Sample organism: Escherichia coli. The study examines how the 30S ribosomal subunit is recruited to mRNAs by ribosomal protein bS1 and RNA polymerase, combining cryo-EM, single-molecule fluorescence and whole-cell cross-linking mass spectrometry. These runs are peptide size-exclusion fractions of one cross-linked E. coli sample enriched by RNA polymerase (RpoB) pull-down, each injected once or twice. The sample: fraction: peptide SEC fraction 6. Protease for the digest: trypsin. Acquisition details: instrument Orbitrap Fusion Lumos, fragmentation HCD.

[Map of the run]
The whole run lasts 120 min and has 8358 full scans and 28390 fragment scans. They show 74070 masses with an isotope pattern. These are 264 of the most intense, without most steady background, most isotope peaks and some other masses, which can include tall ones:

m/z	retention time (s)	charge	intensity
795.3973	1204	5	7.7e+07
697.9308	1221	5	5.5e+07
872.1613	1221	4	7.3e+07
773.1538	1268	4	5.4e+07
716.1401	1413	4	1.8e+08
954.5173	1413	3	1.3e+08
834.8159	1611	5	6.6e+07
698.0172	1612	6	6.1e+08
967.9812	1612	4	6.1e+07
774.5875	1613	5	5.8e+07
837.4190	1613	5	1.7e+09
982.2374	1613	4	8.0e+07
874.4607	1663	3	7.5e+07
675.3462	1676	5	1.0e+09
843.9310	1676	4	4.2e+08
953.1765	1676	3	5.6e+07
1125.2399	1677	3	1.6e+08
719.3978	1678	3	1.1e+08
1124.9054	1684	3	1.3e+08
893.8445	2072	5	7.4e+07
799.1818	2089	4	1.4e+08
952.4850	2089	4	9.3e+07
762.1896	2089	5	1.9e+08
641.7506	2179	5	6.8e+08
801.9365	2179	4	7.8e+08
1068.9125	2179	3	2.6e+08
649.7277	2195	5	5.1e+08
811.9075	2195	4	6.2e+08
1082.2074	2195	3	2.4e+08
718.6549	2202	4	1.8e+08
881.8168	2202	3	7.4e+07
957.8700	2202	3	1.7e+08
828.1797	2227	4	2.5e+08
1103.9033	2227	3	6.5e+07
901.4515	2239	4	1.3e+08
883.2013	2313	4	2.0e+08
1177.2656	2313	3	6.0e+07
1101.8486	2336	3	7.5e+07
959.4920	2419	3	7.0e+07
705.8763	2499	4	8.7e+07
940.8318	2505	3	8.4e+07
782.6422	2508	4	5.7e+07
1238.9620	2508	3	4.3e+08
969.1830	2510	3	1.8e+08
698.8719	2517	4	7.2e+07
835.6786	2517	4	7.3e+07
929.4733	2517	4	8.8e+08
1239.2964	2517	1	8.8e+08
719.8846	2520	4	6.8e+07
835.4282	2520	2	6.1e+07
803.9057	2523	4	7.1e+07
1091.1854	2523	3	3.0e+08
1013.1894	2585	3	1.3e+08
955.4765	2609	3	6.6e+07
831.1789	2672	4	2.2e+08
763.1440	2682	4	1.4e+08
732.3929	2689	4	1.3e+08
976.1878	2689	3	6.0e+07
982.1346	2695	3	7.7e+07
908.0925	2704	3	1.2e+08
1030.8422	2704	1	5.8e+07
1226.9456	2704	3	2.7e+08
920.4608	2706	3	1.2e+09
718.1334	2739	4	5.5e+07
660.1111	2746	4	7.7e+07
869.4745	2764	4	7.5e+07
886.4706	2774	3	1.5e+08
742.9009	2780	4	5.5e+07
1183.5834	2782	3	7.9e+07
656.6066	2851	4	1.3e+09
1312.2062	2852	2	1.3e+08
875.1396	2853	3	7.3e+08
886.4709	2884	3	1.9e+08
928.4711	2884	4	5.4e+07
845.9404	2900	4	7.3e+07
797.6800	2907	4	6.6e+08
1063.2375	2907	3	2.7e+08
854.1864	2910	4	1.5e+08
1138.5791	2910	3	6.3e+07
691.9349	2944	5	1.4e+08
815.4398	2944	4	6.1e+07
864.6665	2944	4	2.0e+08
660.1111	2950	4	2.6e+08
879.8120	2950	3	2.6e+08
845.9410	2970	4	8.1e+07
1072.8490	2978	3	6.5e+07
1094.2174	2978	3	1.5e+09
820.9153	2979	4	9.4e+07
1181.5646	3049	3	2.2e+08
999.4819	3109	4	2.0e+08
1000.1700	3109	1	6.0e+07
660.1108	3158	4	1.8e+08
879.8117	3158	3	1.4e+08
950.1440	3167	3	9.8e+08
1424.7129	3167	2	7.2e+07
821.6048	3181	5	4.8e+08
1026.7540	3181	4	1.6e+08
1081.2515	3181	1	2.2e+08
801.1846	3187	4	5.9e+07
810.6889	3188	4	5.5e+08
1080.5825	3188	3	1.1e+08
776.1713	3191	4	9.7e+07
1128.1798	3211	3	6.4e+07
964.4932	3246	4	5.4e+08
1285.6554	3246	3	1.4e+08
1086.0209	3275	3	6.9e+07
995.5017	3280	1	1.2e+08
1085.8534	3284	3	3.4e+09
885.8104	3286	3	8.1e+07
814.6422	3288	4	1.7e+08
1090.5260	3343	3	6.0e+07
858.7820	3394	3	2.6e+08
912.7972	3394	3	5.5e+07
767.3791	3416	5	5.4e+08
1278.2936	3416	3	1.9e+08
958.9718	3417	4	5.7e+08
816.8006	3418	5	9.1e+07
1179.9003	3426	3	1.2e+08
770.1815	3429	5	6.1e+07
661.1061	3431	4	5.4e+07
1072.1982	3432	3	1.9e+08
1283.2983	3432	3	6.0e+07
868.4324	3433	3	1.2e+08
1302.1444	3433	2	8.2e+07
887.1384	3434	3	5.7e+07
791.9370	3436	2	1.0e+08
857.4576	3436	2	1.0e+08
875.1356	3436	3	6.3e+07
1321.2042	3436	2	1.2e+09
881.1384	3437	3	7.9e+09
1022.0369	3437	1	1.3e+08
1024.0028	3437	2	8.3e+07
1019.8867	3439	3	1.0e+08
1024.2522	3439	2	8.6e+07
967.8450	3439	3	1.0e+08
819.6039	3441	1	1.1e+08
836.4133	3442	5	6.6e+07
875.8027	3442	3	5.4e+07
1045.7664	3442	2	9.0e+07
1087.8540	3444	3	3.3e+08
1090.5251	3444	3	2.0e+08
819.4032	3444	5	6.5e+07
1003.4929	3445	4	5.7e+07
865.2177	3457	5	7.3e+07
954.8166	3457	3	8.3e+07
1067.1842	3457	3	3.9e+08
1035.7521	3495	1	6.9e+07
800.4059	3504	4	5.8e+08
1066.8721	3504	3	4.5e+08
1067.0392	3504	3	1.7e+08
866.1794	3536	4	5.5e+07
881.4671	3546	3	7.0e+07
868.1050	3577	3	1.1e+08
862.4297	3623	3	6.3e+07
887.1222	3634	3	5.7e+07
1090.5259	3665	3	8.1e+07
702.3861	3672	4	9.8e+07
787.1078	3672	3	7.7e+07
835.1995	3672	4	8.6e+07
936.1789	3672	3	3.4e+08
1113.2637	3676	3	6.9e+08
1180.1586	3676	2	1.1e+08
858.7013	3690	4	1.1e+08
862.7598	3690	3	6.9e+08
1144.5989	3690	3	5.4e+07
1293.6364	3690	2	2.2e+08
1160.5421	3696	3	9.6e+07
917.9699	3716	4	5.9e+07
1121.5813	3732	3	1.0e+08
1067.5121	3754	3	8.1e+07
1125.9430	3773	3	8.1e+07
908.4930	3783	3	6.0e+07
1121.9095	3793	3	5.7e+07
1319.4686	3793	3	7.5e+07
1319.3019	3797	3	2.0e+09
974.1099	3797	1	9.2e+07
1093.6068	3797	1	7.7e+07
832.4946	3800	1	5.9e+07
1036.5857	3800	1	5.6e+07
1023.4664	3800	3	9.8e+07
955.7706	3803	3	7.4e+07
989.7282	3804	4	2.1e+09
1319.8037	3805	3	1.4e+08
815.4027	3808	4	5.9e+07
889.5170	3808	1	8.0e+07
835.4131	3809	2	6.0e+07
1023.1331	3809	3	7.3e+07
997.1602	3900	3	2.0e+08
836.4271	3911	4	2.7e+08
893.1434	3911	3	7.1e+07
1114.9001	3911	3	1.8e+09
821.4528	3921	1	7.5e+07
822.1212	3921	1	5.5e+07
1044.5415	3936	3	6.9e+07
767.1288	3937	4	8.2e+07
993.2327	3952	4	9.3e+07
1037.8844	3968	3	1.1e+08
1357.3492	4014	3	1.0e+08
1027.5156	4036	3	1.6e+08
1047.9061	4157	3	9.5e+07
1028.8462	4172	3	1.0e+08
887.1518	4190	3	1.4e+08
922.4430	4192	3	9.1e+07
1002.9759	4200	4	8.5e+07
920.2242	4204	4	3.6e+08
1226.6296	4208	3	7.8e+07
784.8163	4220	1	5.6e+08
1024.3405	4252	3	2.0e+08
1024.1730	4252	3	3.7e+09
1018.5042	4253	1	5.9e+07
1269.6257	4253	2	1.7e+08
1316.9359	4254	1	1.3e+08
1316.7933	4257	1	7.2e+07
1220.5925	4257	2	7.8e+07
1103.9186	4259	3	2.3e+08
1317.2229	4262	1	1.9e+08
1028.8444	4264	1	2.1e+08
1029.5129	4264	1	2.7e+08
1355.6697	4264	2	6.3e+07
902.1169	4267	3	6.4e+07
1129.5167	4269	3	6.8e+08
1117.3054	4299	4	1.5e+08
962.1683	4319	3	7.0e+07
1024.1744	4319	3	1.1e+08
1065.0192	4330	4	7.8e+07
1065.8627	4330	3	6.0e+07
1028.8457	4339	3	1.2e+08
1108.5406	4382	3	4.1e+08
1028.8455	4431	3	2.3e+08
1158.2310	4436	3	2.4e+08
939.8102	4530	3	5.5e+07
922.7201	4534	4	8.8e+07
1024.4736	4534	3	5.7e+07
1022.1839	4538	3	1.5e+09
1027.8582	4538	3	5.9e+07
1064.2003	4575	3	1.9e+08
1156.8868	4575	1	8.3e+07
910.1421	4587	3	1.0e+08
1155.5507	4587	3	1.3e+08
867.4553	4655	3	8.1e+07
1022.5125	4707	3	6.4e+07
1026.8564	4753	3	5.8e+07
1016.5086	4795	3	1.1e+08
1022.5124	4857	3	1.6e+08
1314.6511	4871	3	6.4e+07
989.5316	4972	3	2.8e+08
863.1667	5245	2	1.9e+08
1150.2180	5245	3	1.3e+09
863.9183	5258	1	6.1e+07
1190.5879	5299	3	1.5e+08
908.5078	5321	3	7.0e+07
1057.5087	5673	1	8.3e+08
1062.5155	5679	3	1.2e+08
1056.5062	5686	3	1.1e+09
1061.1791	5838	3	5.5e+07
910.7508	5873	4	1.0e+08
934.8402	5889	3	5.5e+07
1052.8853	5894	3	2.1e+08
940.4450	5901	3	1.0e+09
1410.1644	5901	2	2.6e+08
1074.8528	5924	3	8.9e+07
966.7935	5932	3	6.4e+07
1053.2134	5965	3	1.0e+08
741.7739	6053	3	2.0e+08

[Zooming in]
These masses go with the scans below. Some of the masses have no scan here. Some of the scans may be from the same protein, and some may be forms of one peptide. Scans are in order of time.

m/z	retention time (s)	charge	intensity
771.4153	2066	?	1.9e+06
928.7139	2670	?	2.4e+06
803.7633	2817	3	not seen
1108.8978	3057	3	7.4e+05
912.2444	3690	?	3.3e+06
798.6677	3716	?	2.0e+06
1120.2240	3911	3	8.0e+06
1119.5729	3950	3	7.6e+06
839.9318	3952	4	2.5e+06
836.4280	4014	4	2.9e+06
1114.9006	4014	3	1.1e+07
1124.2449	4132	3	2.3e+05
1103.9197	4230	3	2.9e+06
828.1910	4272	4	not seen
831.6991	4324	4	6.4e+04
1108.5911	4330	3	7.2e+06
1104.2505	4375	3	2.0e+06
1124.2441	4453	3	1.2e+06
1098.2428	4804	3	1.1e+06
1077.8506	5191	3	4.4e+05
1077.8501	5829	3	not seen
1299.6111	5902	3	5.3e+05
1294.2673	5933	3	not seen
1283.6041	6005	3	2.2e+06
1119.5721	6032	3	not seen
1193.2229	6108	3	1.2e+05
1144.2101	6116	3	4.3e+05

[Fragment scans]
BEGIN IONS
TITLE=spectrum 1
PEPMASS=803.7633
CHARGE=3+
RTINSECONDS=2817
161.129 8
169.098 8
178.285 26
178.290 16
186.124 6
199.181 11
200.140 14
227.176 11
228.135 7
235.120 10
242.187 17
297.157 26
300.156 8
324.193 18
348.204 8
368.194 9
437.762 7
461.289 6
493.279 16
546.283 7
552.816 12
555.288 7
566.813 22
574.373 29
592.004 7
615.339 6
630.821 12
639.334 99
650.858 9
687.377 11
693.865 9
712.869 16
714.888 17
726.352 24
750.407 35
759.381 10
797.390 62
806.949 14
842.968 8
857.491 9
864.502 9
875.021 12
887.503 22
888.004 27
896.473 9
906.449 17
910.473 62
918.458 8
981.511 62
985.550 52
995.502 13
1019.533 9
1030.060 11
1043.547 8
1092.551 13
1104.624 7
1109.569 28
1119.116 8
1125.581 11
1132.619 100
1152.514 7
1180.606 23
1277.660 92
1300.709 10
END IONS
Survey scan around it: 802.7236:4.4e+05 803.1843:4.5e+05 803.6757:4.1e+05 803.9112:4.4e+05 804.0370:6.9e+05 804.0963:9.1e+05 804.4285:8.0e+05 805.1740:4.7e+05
Explained peaks: no assignments
Best candidate: no peptide assigned

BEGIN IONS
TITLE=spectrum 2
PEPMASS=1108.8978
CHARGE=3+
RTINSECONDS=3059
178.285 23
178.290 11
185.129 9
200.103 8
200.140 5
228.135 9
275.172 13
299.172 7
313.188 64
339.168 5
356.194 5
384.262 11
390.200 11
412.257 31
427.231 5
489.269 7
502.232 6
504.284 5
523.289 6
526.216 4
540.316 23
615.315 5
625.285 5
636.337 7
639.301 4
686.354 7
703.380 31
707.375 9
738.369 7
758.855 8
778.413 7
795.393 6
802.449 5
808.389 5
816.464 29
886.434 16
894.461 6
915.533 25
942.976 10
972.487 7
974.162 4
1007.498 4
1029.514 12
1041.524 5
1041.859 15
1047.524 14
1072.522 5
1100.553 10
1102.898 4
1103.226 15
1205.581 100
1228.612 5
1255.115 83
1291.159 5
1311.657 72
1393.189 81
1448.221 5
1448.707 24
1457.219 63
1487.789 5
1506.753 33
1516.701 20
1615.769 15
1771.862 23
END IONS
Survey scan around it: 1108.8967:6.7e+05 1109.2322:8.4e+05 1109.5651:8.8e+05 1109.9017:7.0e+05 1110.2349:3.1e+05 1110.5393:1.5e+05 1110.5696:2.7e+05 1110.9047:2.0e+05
Explained peaks:
185.129	b2
200.103	internal AQ
200.140	internal QV-CO
228.135	internal QV
275.172	y3
299.172	internal AQV
313.188	b3
356.194	internal QVQ
384.262	a4
390.200	y4
412.257	b4
427.231	internal AQVQ
489.269	y5
504.284	internal VQYL
523.289	b5-NH3
540.316	b5
636.337	y6
686.354	b6-NH3
703.380	b6
707.375	y7
758.855	y15^2
778.413	y8
808.389	y16^2
816.464	b7
886.434	y18^2
915.533	b8
942.976	y19^2
972.487	y10
1007.498	y20^2
1029.514	y11
1047.524	y30^3
1100.553	y12
1102.898	prec-H2O^3
1103.226	prec-NH3^3
1205.581	y24^2
1228.612	y13
1255.115	y25^2
1311.657	y26^2
1393.189	y27^2
1448.221	y28-H2O^2
1448.707	y28-NH3^2
1457.219	y28^2
1506.753	y29^2
1516.701	y15
1615.769	y16
1771.862	y18
Best candidate: IAQVQYLVD(-h2o)GLEEIGVVC(cam)QQAGGHAAFVDAGK
Chance of being right: 50%
Could also be: IAQVQYLVDGLE(-h2o)EIGVVC(cam)QQAGGHAAFVDAGK, probability 35%
Localization is not certain.
Source protein: Tryptophanase (tnaA, Q8XB34)

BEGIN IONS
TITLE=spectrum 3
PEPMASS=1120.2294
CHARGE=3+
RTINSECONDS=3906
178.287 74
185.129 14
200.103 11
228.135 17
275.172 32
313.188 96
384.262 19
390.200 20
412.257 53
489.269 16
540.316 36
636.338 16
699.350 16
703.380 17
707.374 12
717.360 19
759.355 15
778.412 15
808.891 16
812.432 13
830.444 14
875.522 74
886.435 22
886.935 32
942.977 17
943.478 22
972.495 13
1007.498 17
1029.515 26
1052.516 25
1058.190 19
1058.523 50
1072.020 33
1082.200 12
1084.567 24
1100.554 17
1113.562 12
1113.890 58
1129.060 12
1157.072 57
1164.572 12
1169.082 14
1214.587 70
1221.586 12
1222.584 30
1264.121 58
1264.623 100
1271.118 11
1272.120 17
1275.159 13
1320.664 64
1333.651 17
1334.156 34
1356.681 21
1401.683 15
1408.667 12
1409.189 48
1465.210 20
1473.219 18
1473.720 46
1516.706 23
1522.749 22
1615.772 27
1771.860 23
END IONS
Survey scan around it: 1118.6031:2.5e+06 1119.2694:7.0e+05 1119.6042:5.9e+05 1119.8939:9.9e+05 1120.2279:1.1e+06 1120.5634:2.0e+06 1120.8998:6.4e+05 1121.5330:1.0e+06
Explained peaks: no assignments
Best candidate: no confident match

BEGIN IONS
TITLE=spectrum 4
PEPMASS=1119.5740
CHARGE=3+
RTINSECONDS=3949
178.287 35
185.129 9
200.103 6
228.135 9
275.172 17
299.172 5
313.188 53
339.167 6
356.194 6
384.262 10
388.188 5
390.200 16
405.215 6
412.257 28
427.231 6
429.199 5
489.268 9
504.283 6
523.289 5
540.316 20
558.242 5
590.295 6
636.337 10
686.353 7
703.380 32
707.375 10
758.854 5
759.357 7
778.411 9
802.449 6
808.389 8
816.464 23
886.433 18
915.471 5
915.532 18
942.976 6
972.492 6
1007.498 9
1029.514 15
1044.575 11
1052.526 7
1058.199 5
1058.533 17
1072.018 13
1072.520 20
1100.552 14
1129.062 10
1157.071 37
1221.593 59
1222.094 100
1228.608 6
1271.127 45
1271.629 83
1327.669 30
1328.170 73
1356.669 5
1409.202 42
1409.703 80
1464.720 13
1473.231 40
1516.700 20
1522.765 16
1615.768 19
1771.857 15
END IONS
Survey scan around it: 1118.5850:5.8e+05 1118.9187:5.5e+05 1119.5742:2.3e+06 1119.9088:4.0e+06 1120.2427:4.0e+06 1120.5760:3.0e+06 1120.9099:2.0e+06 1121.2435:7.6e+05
Explained peaks: no assignments
Best candidate: no peptide assigned

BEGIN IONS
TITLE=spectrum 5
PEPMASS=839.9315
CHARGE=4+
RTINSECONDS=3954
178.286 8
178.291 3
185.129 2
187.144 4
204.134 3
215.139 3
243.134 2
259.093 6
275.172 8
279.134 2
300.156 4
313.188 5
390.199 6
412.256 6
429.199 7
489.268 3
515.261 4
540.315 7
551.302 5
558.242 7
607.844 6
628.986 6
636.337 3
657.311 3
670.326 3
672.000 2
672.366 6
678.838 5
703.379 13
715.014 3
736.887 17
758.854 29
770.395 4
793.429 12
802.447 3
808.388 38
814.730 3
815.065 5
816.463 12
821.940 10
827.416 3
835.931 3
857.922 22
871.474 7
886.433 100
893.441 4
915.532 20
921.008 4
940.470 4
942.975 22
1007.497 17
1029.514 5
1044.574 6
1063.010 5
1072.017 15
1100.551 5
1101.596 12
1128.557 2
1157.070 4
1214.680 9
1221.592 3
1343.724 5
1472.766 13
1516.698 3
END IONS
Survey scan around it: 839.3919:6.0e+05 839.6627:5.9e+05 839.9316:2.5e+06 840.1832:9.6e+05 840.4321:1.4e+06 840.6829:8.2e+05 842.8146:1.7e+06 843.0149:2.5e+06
Explained peaks: no assignments
Best candidate: unidentified

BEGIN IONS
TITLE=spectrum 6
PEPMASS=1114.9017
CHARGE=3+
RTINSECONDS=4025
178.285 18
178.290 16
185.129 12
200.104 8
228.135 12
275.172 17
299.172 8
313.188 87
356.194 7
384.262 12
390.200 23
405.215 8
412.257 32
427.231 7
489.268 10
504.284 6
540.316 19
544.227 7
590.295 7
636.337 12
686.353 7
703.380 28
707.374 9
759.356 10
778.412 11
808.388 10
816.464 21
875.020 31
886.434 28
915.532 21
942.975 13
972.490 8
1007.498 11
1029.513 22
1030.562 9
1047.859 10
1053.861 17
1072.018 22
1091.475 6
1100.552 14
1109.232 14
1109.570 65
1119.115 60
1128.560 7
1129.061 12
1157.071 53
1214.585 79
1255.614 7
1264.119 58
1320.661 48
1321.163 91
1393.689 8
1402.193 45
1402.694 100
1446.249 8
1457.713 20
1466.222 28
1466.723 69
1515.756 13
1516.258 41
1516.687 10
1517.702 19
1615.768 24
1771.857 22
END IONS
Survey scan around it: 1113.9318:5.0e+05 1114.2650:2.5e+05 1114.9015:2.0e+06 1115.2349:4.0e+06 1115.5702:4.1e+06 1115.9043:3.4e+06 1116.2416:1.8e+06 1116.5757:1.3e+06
Explained peaks:
185.129	b2
200.104	internal AQ
228.135	internal QV
275.172	y3
299.172	internal AQV
313.188	b3
356.194	internal QVQ
384.262	a4
390.200	y4
405.215	internal QYL
412.257	b4
427.231	internal AQVQ
489.268	y5
504.284	internal VQYL
540.316	b5
636.337	y6
686.353	b6-NH3
703.380	b6
707.374	y7
778.412	y8
808.388	y16^2
816.464	b7
886.434	y18^2
915.532	b8
942.975	y19^2
972.490	y10
1007.498	y20^2
1029.513	y11
1030.562	b9
1072.018	y21^2
1100.552	y12
1109.232	prec-NH3^3
1128.560	y22^2
1129.061	y22^2 13C
1157.071	y23^2
1214.585	y24^2
1255.614	y25-NH3^2
1264.119	y25^2
1320.661	y26^2
1321.163	y26^2 13C
1393.689	y27-NH3^2
1402.193	y27^2
1402.694	y27^2 13C
1457.713	y28-NH3^2
1466.222	y28^2
1466.723	y28^2 13C
1515.756	y29^2
1516.258	y29^2 13C
1516.687	y15
1615.768	y16
1771.857	y18
Best candidate: IAQVQYLVDGLEEIGVVC(cam)QQAGGHAAFVDAGK
Chance of being right: 99%
Could also be: -
Source protein: Tryptophanase (tnaA, Q8XB34)

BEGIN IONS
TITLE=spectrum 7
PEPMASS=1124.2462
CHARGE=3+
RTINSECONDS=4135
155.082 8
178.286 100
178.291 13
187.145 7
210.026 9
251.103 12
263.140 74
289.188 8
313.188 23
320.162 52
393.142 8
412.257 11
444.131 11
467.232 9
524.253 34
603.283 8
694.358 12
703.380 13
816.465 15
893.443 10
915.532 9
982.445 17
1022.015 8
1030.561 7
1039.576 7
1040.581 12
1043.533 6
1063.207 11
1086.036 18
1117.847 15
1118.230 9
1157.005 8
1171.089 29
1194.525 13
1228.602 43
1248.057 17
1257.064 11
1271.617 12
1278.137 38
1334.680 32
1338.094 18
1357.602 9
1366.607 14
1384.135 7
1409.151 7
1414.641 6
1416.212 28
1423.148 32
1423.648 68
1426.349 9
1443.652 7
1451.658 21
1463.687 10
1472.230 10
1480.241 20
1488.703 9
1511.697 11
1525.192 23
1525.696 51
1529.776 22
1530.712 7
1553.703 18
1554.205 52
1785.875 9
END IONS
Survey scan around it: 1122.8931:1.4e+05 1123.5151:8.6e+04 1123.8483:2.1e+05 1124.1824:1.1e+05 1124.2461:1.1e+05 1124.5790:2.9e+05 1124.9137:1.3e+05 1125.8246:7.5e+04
Explained peaks: no assignments
Best candidate: unidentified

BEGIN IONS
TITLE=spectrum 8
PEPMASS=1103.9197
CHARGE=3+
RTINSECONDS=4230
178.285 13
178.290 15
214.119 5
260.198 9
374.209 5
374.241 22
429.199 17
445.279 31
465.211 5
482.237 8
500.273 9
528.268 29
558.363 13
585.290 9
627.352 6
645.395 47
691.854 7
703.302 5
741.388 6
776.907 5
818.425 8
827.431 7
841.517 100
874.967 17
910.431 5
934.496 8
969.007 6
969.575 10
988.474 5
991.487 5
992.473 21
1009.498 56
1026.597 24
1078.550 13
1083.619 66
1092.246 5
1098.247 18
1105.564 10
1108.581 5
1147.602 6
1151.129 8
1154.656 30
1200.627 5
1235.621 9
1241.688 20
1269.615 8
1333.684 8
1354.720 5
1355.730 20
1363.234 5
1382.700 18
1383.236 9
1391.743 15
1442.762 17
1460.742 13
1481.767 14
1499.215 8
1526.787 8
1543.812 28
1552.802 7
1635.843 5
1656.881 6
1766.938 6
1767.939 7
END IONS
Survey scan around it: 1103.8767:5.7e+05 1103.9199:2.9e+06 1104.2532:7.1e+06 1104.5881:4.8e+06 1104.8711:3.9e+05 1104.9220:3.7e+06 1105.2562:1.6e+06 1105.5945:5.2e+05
Explained peaks:
214.119	internal NV
260.198	y2
374.209	internal PYI
374.241	y3
429.199	b4
445.279	y4
500.273	a5
528.268	b5
558.363	y5
585.290	b6
645.395	y6
841.517	y8
910.431	b9
969.575	y9
991.487	b10-H2O
992.473	b10-NH3
1009.498	b10
1026.597	y10
1083.619	y11
1098.247	prec-NH3^3
1151.129	y23^2
1154.656	y12
1241.688	y13
1269.615	b12
1354.720	y27-NH3^2
1355.730	y14
1363.234	y27^2
1382.700	b13
1383.236	y28-NH3^2
1391.743	y28^2
1442.762	y15
1481.767	b14
1526.787	y16-NH3
1543.812	y16
1552.802	b15
1635.843	b16-H2O
1766.938	b17
1767.939	b17 13C
Best candidate: GIEEVGPNNVPYIVATITSNSAGGQPVSLANLK
Chance of being right: 99%
Could also be: -
Source protein: Tryptophanase (tnaA, Q8XB34)

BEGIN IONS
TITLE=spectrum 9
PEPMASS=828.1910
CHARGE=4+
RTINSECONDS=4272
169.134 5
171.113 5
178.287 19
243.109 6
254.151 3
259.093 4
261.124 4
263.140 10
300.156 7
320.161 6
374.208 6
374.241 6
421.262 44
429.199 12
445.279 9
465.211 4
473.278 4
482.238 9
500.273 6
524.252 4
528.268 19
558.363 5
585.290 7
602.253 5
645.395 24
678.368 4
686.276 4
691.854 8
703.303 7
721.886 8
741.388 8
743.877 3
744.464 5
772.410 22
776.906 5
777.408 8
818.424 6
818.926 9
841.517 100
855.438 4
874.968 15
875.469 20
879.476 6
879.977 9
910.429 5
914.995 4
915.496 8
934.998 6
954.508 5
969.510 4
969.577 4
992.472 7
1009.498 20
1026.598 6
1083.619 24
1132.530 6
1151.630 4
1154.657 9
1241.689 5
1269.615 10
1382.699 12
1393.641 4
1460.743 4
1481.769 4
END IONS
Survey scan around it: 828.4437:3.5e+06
Same neutral mass as scan 8, in a different charge state. Shared peaks include scan 8's y5, y6, y8, y9, y10, y11, y12 and y13.
Explained peaks:
171.113	b2
243.109	internal GGQ
254.151	internal VGP
259.093	internal EE
261.124	internal PY
300.156	b3
374.208	internal PYI
374.241	y3
421.262	y8^2
429.199	b4
445.279	y4
473.278	internal VPYI
500.273	a5
528.268	b5
558.363	y5
585.290	b6
645.395	y6
678.368	y14^2
721.886	y15^2
744.464	y7
772.410	y16^2
841.517	y8
879.476	y18^2
879.977	y18^2 13C
910.429	b9
914.995	y19^2
915.496	y19^2 13C
969.577	y9
992.472	b10-NH3
1009.498	b10
1026.598	y10
1083.619	y11
1154.657	y12
1241.689	y13
1269.615	b12
1382.699	b13
1481.769	b14
Best candidate: GIEEVGPNNVPYIVATITSNSAGGQPVSLANLK
Chance of being right: 99%
Could also be: -
Source protein: Tryptophanase (tnaA, Q8XB34)

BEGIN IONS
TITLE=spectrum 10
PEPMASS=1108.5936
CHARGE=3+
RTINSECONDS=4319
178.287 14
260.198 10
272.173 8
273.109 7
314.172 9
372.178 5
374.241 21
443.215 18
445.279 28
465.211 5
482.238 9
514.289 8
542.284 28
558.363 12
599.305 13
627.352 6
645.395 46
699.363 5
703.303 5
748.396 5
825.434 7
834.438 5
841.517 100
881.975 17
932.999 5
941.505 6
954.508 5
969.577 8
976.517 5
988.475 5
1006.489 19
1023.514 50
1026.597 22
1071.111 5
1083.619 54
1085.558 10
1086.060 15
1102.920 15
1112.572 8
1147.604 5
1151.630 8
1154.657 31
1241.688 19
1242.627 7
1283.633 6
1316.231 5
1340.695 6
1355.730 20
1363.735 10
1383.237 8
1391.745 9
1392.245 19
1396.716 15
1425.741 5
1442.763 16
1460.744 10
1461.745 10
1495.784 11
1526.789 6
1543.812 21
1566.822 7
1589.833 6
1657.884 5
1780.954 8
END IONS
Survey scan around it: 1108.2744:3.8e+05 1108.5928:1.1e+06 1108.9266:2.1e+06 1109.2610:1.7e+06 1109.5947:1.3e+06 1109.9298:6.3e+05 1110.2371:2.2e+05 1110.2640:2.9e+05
Against scan 8, this peptide measures about 14.02 Da heavier. Recurring here: scan 8's y10, y11, y12, y13, y14, y15, y16 and y28^2. Shifted by that mass: that scan's b4 to 443.215, b5 to 542.284, b6 to 599.305, b10 to 1023.514, b12 to 1283.633.
Explained peaks:
260.198	y2
273.109	internal E(me)E
314.172	b3
372.178	internal E(me)EV
374.241	y3
443.215	b4
445.279	y4
514.289	a5
542.284	b5
558.363	y5
599.305	b6
645.395	y6
841.517	y8
969.577	y9
1006.489	b10-NH3
1023.514	b10
1026.597	y10
1083.619	y11
1102.920	prec-NH3^3
1154.657	y12
1241.688	y13
1283.633	b12
1355.730	y14
1383.237	y28-NH3^2
1391.745	y28^2
1392.245	y28^2 13C
1396.716	b13
1425.741	y15-NH3
1442.763	y15
1495.784	b14
1526.789	y16-NH3
1543.812	y16
1566.822	b15
1780.954	b17
Best candidate: GIE(me)EVGPNNVPYIVATITSNSAGGQPVSLANLK
Chance of being right: 80%
Could also be: -
Source protein: Tryptophanase (tnaA, Q8XB34), if the peptide is right

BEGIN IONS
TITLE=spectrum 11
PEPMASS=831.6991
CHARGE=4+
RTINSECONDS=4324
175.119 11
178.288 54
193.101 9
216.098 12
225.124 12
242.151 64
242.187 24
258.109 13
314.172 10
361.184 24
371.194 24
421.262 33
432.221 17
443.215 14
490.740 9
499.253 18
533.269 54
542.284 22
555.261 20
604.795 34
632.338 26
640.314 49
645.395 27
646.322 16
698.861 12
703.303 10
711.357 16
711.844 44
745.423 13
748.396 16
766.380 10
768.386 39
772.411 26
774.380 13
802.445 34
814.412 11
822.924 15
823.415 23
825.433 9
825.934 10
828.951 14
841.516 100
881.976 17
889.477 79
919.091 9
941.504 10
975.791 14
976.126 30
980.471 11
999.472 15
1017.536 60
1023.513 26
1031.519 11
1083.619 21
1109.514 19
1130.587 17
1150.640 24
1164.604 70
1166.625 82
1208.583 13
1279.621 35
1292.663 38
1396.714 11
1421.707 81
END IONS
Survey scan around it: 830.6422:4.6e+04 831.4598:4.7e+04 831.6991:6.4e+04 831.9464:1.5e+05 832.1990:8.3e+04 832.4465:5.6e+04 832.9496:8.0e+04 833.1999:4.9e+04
Explained peaks:
242.187	y2-H2O
314.172	b3
421.262	y8^2
443.215	b4
542.284	b5
645.395	y6
772.411	y16^2
828.951	y17^2
841.516	y8
1023.513	b10
1083.619	y11
1396.714	b13
Best candidate: GIE(me)EVGPNNVPYIVATITSNSAGGQPVSLANLK
Chance of being right: 35%
Could also be: -
Source protein: Tryptophanase (tnaA, Q8XB34), if the peptide is right

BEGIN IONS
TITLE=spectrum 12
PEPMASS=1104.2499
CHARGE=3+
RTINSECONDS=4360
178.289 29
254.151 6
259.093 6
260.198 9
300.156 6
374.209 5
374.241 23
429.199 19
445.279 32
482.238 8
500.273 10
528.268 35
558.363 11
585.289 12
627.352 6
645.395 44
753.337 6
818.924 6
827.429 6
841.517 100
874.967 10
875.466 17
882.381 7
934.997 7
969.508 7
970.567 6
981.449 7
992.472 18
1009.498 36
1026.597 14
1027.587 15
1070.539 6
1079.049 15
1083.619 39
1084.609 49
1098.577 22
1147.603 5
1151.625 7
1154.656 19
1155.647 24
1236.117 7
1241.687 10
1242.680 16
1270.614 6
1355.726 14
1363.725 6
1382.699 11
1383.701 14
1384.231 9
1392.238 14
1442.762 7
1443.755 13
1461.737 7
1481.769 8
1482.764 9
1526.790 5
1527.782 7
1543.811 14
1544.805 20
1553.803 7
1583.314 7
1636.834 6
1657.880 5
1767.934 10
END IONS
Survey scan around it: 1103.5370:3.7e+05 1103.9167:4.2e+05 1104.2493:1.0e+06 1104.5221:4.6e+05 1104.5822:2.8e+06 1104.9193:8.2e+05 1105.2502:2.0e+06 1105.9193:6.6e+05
Explained peaks:
254.151	internal VGP
259.093	internal EE
260.198	y2
300.156	b3
374.209	internal PYI
374.241	y3
429.199	b4
445.279	y4
500.273	a5
528.268	b5
558.363	y5
585.289	b6
645.395	y6
841.517	y8
992.472	b10-NH3
1009.498	b10
1026.597	y10
1083.619	y11
1098.577	prec-NH3^3
1151.625	y23^2
1154.656	y12
1241.687	y13
1363.725	y27^2
1382.699	b13
1383.701	b13 13C
1392.238	y28^2
1443.755	y15
1481.769	b14
1482.764	b14 13C
1526.790	y16-H2O
1527.782	y16-NH3
1544.805	y16
1636.834	b16-NH3
1657.880	y17
Best candidate: GIEEVGPNNVPYIVATITSN(deam)SAGGQPVSLANLK
Chance of being right: 45%
Could also be: GIEEVGPNNVPYIVATITSNSAGGQ(deam)PVSLANLK, probability 20%
Localization is not certain.
Source protein: Tryptophanase (tnaA, Q8XB34), if the peptide is right

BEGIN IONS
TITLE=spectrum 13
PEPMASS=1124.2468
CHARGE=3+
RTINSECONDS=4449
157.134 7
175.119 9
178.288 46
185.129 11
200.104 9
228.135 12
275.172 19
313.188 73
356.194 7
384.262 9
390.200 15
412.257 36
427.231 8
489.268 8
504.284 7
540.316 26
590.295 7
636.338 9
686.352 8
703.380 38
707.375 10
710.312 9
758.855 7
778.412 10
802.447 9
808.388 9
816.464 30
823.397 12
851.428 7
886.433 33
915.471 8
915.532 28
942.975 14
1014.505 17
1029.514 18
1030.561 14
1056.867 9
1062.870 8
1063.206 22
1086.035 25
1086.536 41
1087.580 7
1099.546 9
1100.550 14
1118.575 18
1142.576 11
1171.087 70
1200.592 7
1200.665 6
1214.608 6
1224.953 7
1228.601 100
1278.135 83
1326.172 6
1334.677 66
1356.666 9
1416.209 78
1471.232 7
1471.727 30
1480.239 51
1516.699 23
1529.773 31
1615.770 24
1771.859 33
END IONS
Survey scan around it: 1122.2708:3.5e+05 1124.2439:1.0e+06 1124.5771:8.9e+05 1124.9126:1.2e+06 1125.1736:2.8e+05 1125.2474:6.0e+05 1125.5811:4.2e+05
Compared with scan 6, this peptide measures about 28.04 Da heavier. The peaks in common include scan 6's y11, y12, y15, y16, y16^2, y18, y18^2 and y19^2. Moved by the same mass, divided by the ion's charge: scan 6's y21^2 to 1086.035, y22^2 to 1142.576, y23^2 to 1171.087, y25^2 to 1278.135, y26^2 to 1334.677.
Explained peaks:
157.134	a2
185.129	b2
200.104	internal AQ
228.135	internal QV
275.172	y3
313.188	b3
356.194	internal QVQ
384.262	a4
390.200	y4
412.257	b4
427.231	internal AQVQ
489.268	y5
504.284	internal VQYL
540.316	b5
636.338	y6
686.352	b6-NH3
703.380	b6
707.375	y7
758.855	y15^2
778.412	y8
808.388	y16^2
816.464	b7
886.433	y18^2
915.471	y9
915.532	b8
942.975	y19^2
1014.505	y20^2
1029.514	y11
1030.561	b9
1062.870	y30^3
1063.206	y30^3 13C
1086.035	y21^2
1086.536	y21^2 13C
1087.580	b10
1100.550	y12
1118.575	prec-NH3^3
1142.576	y22^2
1171.087	y23^2
1200.665	b11
1228.601	y13
1278.135	y25^2
1326.172	y26-NH3^2
1334.677	y26^2
1356.666	y14
1416.209	y27^2
1471.232	y28-H2O^2
1471.727	y28-NH3^2
1480.239	y28^2
1516.699	y15
1529.773	y29^2
1615.770	y16
1771.859	y18
Best candidate: IAQVQYLVDGLE(me)E(me)IGVVC(cam)QQAGGHAAFVDAGK
Chance of being right: 90%
Could also be: -
Source protein: Tryptophanase (tnaA, Q8XB34)

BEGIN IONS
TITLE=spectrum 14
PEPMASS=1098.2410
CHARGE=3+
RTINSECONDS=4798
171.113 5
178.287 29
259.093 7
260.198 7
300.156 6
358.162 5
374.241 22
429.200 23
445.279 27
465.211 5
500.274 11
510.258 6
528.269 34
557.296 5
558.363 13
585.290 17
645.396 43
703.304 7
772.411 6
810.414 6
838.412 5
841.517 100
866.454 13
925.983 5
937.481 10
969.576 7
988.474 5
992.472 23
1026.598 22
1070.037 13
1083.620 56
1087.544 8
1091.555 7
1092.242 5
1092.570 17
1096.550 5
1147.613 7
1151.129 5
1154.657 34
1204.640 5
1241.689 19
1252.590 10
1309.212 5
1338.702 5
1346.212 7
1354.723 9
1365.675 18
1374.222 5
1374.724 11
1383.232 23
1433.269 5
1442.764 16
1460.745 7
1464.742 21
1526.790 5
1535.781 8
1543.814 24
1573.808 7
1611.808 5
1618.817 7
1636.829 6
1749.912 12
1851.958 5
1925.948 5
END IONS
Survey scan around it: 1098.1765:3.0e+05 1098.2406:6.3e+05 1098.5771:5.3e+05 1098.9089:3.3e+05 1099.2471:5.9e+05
Explained peaks:
171.113	b2
259.093	internal EE
260.198	y2
300.156	b3
358.162	internal EEV
374.241	y3
429.200	b4
445.279	y4
500.274	a5
510.258	b5-H2O
528.269	b5
557.296	a6
558.363	y5
585.290	b6
645.396	y6
772.411	y16^2
841.517	y8
969.576	y9
992.472	b10
1026.598	y10
1083.620	y11
1092.242	prec-H2O^3
1092.570	prec-NH3^3
1151.129	y23^2
1154.657	y12
1241.689	y13
1252.590	b12
1338.702	y14-NH3
1346.212	y27-NH3^2
1354.723	y27^2
1365.675	b13
1374.222	y28-H2O^2
1374.724	y28-NH3^2
1383.232	y28^2
1442.764	y15
1464.742	b14
1526.790	y16-NH3
1535.781	b15
1543.814	y16
1618.817	b16-H2O
1636.829	b16
1749.912	b17
Best candidate: GIEEVGPN(-nh3)NVPYIVATITSNSAGGQPVSLANLK
Chance of being right: 35%
Could also be: GIEEVGPNN(-nh3)VPYIVATITSNSAGGQPVSLANLK, probability 35%
Localization is not certain.
Source protein: Tryptophanase (tnaA, Q8XB34), if the peptide is right

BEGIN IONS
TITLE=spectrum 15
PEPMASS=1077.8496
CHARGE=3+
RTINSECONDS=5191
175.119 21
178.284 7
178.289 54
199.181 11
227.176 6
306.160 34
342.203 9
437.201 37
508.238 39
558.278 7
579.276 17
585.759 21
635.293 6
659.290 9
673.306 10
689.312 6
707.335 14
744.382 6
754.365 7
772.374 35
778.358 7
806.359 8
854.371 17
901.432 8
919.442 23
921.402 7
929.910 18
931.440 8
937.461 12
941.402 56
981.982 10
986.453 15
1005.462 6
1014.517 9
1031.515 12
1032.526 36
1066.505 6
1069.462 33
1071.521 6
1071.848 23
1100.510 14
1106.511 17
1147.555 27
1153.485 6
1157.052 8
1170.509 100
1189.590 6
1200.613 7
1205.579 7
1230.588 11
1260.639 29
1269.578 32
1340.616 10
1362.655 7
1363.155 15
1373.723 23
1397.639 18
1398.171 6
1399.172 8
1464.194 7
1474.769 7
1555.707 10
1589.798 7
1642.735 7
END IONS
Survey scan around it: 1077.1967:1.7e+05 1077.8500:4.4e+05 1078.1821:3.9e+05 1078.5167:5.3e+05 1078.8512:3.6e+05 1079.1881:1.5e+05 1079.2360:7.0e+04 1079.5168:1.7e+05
Explained peaks:
175.119	y1
199.181	a2
227.176	b2
306.160	y2
342.203	b3
437.201	y3
508.238	y4
558.278	b5
579.276	y5
585.759	y10^2
635.293	y11^2
673.306	b6
707.335	y6
744.382	a7
754.365	b7-H2O
772.374	b7
778.358	y15^2
854.371	y7
901.432	b8-H2O
919.442	b8
921.402	y18-NH3^2
929.910	y18^2
941.402	y8
986.453	y19^2
1005.462	y9-CH4SO
1014.517	b9-H2O
1032.526	b9
1069.462	y9
1071.848	prec-H2O^3
1100.510	y21^2
1106.511	y10-CH4SO
1147.555	b10
1153.485	y10-NH3
1157.052	y22^2
1170.509	y10
1205.579	y11-CH4SO
1230.588	y23^2
1260.639	b11
1269.578	y11
1340.616	y12
1373.723	b12
1397.639	y13
1474.769	b13
1555.707	y15
1589.798	b14
1642.735	y16
Best candidate: LLDSEDVFIDLLTDSGTGAVTQSM(ox)QAAMMR
Chance of being right: 99%
Could also be: -
Source protein: Tryptophanase (tnaA, Q8XB34)

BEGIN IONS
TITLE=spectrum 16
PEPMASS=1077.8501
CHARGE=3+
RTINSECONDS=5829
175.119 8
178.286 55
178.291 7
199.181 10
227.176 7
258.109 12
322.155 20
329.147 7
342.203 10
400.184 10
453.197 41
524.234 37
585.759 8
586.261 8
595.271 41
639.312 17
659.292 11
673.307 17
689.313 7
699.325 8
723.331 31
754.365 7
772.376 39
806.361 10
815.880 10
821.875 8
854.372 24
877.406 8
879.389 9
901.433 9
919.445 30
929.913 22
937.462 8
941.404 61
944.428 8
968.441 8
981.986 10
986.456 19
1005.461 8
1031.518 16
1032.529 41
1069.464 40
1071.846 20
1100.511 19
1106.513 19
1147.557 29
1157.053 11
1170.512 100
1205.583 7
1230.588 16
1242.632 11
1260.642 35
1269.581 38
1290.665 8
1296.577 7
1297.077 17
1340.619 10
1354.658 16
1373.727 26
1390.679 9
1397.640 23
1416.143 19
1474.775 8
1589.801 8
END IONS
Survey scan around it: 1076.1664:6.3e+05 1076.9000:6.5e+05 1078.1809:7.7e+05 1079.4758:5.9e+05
Same precursor as scan 15, but 11 min later. A modification may sit on another residue here, which would move the fragments between the two sites. Shared peaks include that scan's y11, y12, y13, y18^2, y19^2, y21^2, y22^2 and y23^2.
Explained peaks:
175.119	y1
199.181	a2
227.176	b2
322.155	y2
342.203	b3
453.197	y3
524.234	y4
585.759	y10^2
586.261	y10^2 13C
595.271	y5
673.307	b6
699.325	y13^2
723.331	y6
754.365	b7-H2O
772.376	b7
821.875	y16^2
854.372	y7
877.406	y8-CH4SO
879.389	y17^2
901.433	b8-H2O
919.445	b8
929.913	y18^2
941.404	y8
986.456	y19^2
1005.461	y9-CH4SO
1032.529	b9
1069.464	y9
1071.846	prec-H2O^3
1100.511	y21^2
1106.513	y10-CH4SO
1147.557	b10
1157.053	y22^2
1170.512	y10
1205.583	y11-CH4SO
1230.588	y23^2
1242.632	b11-H2O
1260.642	b11
1269.581	y11
1340.619	y12
1373.727	b12
1397.640	y13
1474.775	b13
1589.801	b14
Best candidate: LLDSEDVFIDLLTDSGTGAVTQSMQAAMM(ox)R
Chance of being right: 95%
Could also be: -
Source protein: Tryptophanase (tnaA, Q8XB34)

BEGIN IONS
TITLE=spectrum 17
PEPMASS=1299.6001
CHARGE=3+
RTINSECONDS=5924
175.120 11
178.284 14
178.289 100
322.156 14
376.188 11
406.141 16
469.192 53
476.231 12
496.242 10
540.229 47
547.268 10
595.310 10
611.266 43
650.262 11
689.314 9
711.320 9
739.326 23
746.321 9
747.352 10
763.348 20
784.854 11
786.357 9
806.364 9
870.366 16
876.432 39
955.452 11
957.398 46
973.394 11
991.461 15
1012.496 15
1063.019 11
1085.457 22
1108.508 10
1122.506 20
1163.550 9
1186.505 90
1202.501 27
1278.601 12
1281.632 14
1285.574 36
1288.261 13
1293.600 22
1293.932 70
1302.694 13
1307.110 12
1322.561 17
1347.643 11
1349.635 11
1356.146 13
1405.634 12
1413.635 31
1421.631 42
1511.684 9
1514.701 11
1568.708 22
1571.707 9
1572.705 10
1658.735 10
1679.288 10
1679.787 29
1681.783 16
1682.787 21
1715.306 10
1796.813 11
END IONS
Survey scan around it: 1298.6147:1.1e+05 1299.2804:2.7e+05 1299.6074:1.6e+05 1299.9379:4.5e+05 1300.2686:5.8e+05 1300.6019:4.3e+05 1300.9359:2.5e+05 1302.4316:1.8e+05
Explained peaks:
175.120	y1
376.188	internal FID
406.141	b4
469.192	y3
540.229	y4
611.266	y5
650.262	b6
739.326	y6
746.321	b7-NH3
763.348	b7
786.357	y15^2
870.366	y7
876.432	b8
957.398	y8
991.461	b9
1085.457	y9
1108.508	y21^2
1186.505	y10
1285.574	y11
1293.600	prec-H2O^3
1293.932	prec-NH3^3
1322.561	b12
1413.635	y13
1421.631	b13
1568.708	b14
1571.707	y15
1572.705	y15 13C
1658.735	y16
1681.783	b15
1682.787	b15 13C
1796.813	b16
Best candidate: SGM(ox)NPFLLDSEDVFIDLLTDSGTGAVTQSMQAAMM(diox)R
Chance of being right: 60%
Could also be: SGM(ox)NPFLLDSEDVFIDLLTDSGTGAVTQSMQAAM(diox)MR, probability 30%
Localization is not certain.
Source protein: Tryptophanase (tnaA, Q8XB34)

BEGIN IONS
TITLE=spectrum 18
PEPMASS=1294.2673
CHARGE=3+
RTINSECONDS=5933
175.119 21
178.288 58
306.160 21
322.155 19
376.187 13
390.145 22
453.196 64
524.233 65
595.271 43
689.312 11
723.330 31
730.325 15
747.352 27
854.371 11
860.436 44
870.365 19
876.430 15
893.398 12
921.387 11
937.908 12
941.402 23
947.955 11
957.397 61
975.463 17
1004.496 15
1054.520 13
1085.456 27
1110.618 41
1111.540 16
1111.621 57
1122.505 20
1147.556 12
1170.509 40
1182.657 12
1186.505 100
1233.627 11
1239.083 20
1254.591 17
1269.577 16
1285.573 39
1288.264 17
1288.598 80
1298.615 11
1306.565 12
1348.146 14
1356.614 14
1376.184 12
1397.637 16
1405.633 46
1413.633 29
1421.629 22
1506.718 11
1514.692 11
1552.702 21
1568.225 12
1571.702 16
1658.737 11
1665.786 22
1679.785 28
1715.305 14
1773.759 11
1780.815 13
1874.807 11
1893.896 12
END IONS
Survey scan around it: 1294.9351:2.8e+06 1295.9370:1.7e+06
Against scan 16, this peptide measures about 649.25 Da heavier. Shared peaks include that scan's y1, y2, y3, y4, y5 and y6.
Explained peaks:
175.119	y1
322.155	y2
376.187	internal FID
390.145	b4
453.196	y3
524.233	y4
595.271	y5
723.330	y6
730.325	b7-NH3
747.352	b7
860.436	b8
870.365	y7
893.398	y8-CH4SO
937.908	y18^2
957.397	y8
975.463	b9
1085.456	y9
1122.505	y10-CH4SO
1186.505	y10
1285.573	y11
1288.264	prec-H2O^3
1288.598	prec-NH3^3
1306.565	b12
1356.614	y12
1405.633	b13
1413.633	y13
1514.692	y14
1552.702	b14
1571.702	y15
1658.737	y16
1665.786	b15
1773.759	y17
1780.815	b16
1874.807	y18
1893.896	b17
Best candidate: SGMNPFLLDSEDVFIDLLTDSGTGAVTQSM(ox)QAAMM(ox)R
Chance of being right: 65%
Could also be: SGMNPFLLDSEDVFIDLLTDSGTGAVTQSM(ox)QAAM(ox)MR, probability 35%
Localization is not certain.
Source protein: Tryptophanase (tnaA, Q8XB34)

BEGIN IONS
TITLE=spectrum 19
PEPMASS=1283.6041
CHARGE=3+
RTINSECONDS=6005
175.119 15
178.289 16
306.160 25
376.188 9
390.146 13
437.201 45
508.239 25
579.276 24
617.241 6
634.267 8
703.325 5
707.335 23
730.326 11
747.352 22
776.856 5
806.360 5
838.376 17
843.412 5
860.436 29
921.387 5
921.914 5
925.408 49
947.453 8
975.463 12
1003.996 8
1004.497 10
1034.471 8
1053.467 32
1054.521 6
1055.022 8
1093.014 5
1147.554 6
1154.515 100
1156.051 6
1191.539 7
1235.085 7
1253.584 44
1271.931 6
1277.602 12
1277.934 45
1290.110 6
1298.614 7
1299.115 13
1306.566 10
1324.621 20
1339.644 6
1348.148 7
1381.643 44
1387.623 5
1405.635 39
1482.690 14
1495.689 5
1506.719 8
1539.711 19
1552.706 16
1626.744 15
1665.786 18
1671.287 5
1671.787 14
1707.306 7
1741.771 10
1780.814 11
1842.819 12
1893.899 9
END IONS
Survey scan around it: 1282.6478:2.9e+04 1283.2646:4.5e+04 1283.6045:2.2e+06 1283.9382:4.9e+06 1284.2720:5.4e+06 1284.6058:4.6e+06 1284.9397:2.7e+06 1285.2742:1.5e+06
Compared with scan 15, the neutral mass is about 617.26 Da heavier. The peaks in common include that scan's y1, y2, y3, y4, y5 and y6.
Explained peaks:
175.119	y1
306.160	y2
376.188	internal FID
390.146	b4
437.201	y3
508.239	y4
579.276	y5
617.241	b6-NH3
634.267	b6
707.335	y6
730.326	b7-NH3
747.352	b7
838.376	y7
843.412	b8-NH3
860.436	b8
921.914	y18^2
925.408	y8
975.463	b9
1053.467	y9
1154.515	y10
1191.539	b11
1253.584	y11
1277.602	prec-H2O^3
1277.934	prec-NH3^3
1306.566	b12
1324.621	y12
1381.643	y13
1387.623	b13-H2O
1405.635	b13
1482.690	y14
1539.711	y15
1552.706	b14
1626.744	y16
1665.786	b15
1741.771	y17
1780.814	b16
1842.819	y18
1893.899	b17
Best candidate: SGMNPFLLDSEDVFIDLLTDSGTGAVTQSMQAAMMR
Chance of being right: 99%
Could also be: -
Source protein: Tryptophanase (tnaA, Q8XB34)

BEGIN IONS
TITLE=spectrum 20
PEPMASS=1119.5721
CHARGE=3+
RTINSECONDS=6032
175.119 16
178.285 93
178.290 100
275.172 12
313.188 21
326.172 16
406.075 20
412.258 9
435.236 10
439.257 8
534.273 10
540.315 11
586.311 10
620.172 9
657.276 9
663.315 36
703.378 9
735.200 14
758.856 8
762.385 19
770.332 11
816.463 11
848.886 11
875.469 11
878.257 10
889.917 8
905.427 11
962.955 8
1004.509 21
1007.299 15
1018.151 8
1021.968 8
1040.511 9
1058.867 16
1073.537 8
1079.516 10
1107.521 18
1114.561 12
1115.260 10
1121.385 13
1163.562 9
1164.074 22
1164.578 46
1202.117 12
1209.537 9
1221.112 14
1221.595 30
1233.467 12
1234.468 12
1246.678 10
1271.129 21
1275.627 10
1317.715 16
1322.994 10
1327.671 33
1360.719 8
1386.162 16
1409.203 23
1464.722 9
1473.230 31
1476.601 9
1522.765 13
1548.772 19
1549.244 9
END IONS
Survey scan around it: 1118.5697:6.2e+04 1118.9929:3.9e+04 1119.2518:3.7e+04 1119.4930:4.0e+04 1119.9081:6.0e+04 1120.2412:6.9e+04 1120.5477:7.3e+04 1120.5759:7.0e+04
Explained peaks:
275.172	y3
313.188	b3
412.258	b4
540.315	b5
703.378	b6
816.463	b7
1114.561	y12
1164.074	y23^2
1164.578	y23^2 13C
1221.595	y24^2
1271.129	y25^2
1327.671	y26^2
1409.203	y27^2
1464.722	y28-NH3^2
1473.230	y28^2
1522.765	y29^2
Best candidate: IAQVQYLVDGLEEIGVVC(cam)QQAGGHAAFVD(me)AGK
Chance of being right: 10%
Could also be: IAQVQYLVDGLE(me)EIGVVC(cam)QQAGGHAAFVDAGK, probability 10%; IAQVQYLVDGLEE(me)IGVVC(cam)QQAGGHAAFVDAGK, probability 10%
Localization is not certain.
Source protein: Tryptophanase (tnaA, Q8XB34), if the peptide is right

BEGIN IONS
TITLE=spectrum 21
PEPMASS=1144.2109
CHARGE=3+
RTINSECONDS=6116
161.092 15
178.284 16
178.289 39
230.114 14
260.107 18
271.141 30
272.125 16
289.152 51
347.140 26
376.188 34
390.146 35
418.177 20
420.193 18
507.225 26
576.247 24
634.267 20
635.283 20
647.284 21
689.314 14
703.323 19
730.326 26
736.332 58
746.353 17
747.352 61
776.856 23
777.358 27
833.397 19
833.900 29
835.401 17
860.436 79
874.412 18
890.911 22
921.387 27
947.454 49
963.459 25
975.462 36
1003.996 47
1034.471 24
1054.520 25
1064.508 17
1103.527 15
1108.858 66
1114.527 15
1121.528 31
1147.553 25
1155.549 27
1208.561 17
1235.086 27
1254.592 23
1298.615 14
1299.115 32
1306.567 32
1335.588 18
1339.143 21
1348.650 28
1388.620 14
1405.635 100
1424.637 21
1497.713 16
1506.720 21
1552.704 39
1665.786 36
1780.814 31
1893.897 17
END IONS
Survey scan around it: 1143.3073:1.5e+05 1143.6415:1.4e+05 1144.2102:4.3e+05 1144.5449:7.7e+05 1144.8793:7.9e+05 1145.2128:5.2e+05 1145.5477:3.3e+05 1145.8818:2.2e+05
Relative to scan 19, the neutral mass is about 418.18 Da lighter. The peaks in common include that scan's b8, b9, b12, b13, b14, b15, b16 and b17. Moved by the same mass: scan 19's y5 to 161.092 (y2 here), y6 to 289.152 (y3 here), y7 to 420.193 (y4 here), y8 to 507.225 (y5 here), y9 to 635.283 (y6 here).
Explained peaks:
161.092	y2
230.114	internal TQ
260.107	internal MQ
271.141	y3-H2O
272.125	y3-NH3
289.152	y3
347.140	internal QSM
376.188	internal FID
390.146	b4
418.177	internal SMQA
420.193	y4
507.225	y5
634.267	b6
635.283	y6
730.326	b7-NH3
736.332	y7
747.352	b7
835.401	y8
860.436	b8
963.459	y10
975.462	b9
1064.508	y11
1103.527	y12-H2O
1121.528	y12
1208.561	y13
1306.567	b12
1388.620	b13-NH3
1405.635	b13
1424.637	y15
1552.704	b14
1665.786	b15
1780.814	b16
1893.897	b17
Best candidate: SGMNPFLLDSEDVFIDLLTDSGTGAVTQSMQAA
Chance of being right: 99%
Could also be: -
Source protein: Tryptophanase (tnaA, Q8XB34)

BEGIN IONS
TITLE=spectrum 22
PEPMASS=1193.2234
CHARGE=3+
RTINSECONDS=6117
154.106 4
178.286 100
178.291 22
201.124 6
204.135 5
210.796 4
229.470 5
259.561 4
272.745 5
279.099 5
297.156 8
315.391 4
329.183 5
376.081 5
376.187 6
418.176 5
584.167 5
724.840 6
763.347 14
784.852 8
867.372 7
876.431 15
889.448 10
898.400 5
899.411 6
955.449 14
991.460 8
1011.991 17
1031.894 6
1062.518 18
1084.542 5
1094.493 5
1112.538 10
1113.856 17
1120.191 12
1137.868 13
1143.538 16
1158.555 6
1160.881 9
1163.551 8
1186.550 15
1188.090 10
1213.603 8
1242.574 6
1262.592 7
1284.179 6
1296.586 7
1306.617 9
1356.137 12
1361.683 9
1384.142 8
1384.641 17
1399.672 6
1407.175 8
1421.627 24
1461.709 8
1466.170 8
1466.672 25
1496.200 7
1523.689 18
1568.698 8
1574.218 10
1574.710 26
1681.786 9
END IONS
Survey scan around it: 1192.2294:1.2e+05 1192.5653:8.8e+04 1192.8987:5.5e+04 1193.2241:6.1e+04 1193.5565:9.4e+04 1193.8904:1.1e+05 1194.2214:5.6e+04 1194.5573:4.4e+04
Explained peaks:
763.347	b7
867.372	y8
876.431	b8
991.460	b9
1094.493	y11
1143.538	b11-CH4SO
1421.627	b13
1568.698	b14
1681.786	b15
Best candidate: SGM(ox)NPFLLDSEDVFIDLLTDSGTGAVTQSMQAAM
Chance of being right: 60%
Could also be: -
Source protein: Tryptophanase (tnaA, Q8XB34), if the peptide is right

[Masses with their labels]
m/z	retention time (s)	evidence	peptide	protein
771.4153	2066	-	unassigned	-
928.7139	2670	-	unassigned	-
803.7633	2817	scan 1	unassigned	-
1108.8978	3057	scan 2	IAQVQYLVD(-h2o)GLEEIGVVC(cam)QQAGGHAAFVDAGK (site uncertain)	tnaA
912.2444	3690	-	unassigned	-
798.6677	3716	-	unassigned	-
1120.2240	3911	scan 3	unassigned	-
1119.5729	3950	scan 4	unassigned	-
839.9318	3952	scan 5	unassigned	-
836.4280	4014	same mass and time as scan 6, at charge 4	IAQVQYLVDGLEEIGVVC(cam)QQAGGHAAFVDAGK	tnaA
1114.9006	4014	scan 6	IAQVQYLVDGLEEIGVVC(cam)QQAGGHAAFVDAGK	tnaA
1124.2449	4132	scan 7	unassigned	-
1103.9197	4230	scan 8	GIEEVGPNNVPYIVATITSNSAGGQPVSLANLK	tnaA
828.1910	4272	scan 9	GIEEVGPNNVPYIVATITSNSAGGQPVSLANLK	tnaA
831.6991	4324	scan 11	GIE(me)EVGPNNVPYIVATITSNSAGGQPVSLANLK (only a guess)	tnaA, if the peptide is right
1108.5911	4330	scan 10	GIE(me)EVGPNNVPYIVATITSNSAGGQPVSLANLK (uncertain)	tnaA, if the peptide is right
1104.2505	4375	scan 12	GIEEVGPNNVPYIVATITSN(deam)SAGGQPVSLANLK (only a guess)	tnaA, if the peptide is right
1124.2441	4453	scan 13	IAQVQYLVDGLE(me)E(me)IGVVC(cam)QQAGGHAAFVDAGK	tnaA
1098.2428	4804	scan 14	GIEEVGPN(-nh3)NVPYIVATITSNSAGGQPVSLANLK (only a guess)	tnaA, if the peptide is right
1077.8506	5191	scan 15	LLDSEDVFIDLLTDSGTGAVTQSM(ox)QAAMMR	tnaA
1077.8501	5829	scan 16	LLDSEDVFIDLLTDSGTGAVTQSMQAAMM(ox)R	tnaA
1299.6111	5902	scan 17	SGM(ox)NPFLLDSEDVFIDLLTDSGTGAVTQSMQAAMM(diox)R (site uncertain)	tnaA
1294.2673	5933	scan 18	SGMNPFLLDSEDVFIDLLTDSGTGAVTQSM(ox)QAAMM(ox)R (site uncertain)	tnaA
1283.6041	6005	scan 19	SGMNPFLLDSEDVFIDLLTDSGTGAVTQSMQAAMMR	tnaA
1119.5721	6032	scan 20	IAQVQYLVDGLEEIGVVC(cam)QQAGGHAAFVD(me)AGK (only a guess)	tnaA, if the peptide is right
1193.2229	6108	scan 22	SGM(ox)NPFLLDSEDVFIDLLTDSGTGAVTQSMQAAM (uncertain)	tnaA, if the peptide is right
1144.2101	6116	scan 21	SGMNPFLLDSEDVFIDLLTDSGTGAVTQSMQAA	tnaA

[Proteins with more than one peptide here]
- Scans 2, 6, 8, 9, 13, 15, 16, 17, 18, 19 and 21: 5 peptides of Tryptophanase (tnaA, Q8XB34). These scans cover residues 34-69, 179-211 and 335-366 of its 471 residues. Scans 10, 11, 12, 14, 20 and 22 may belong here too.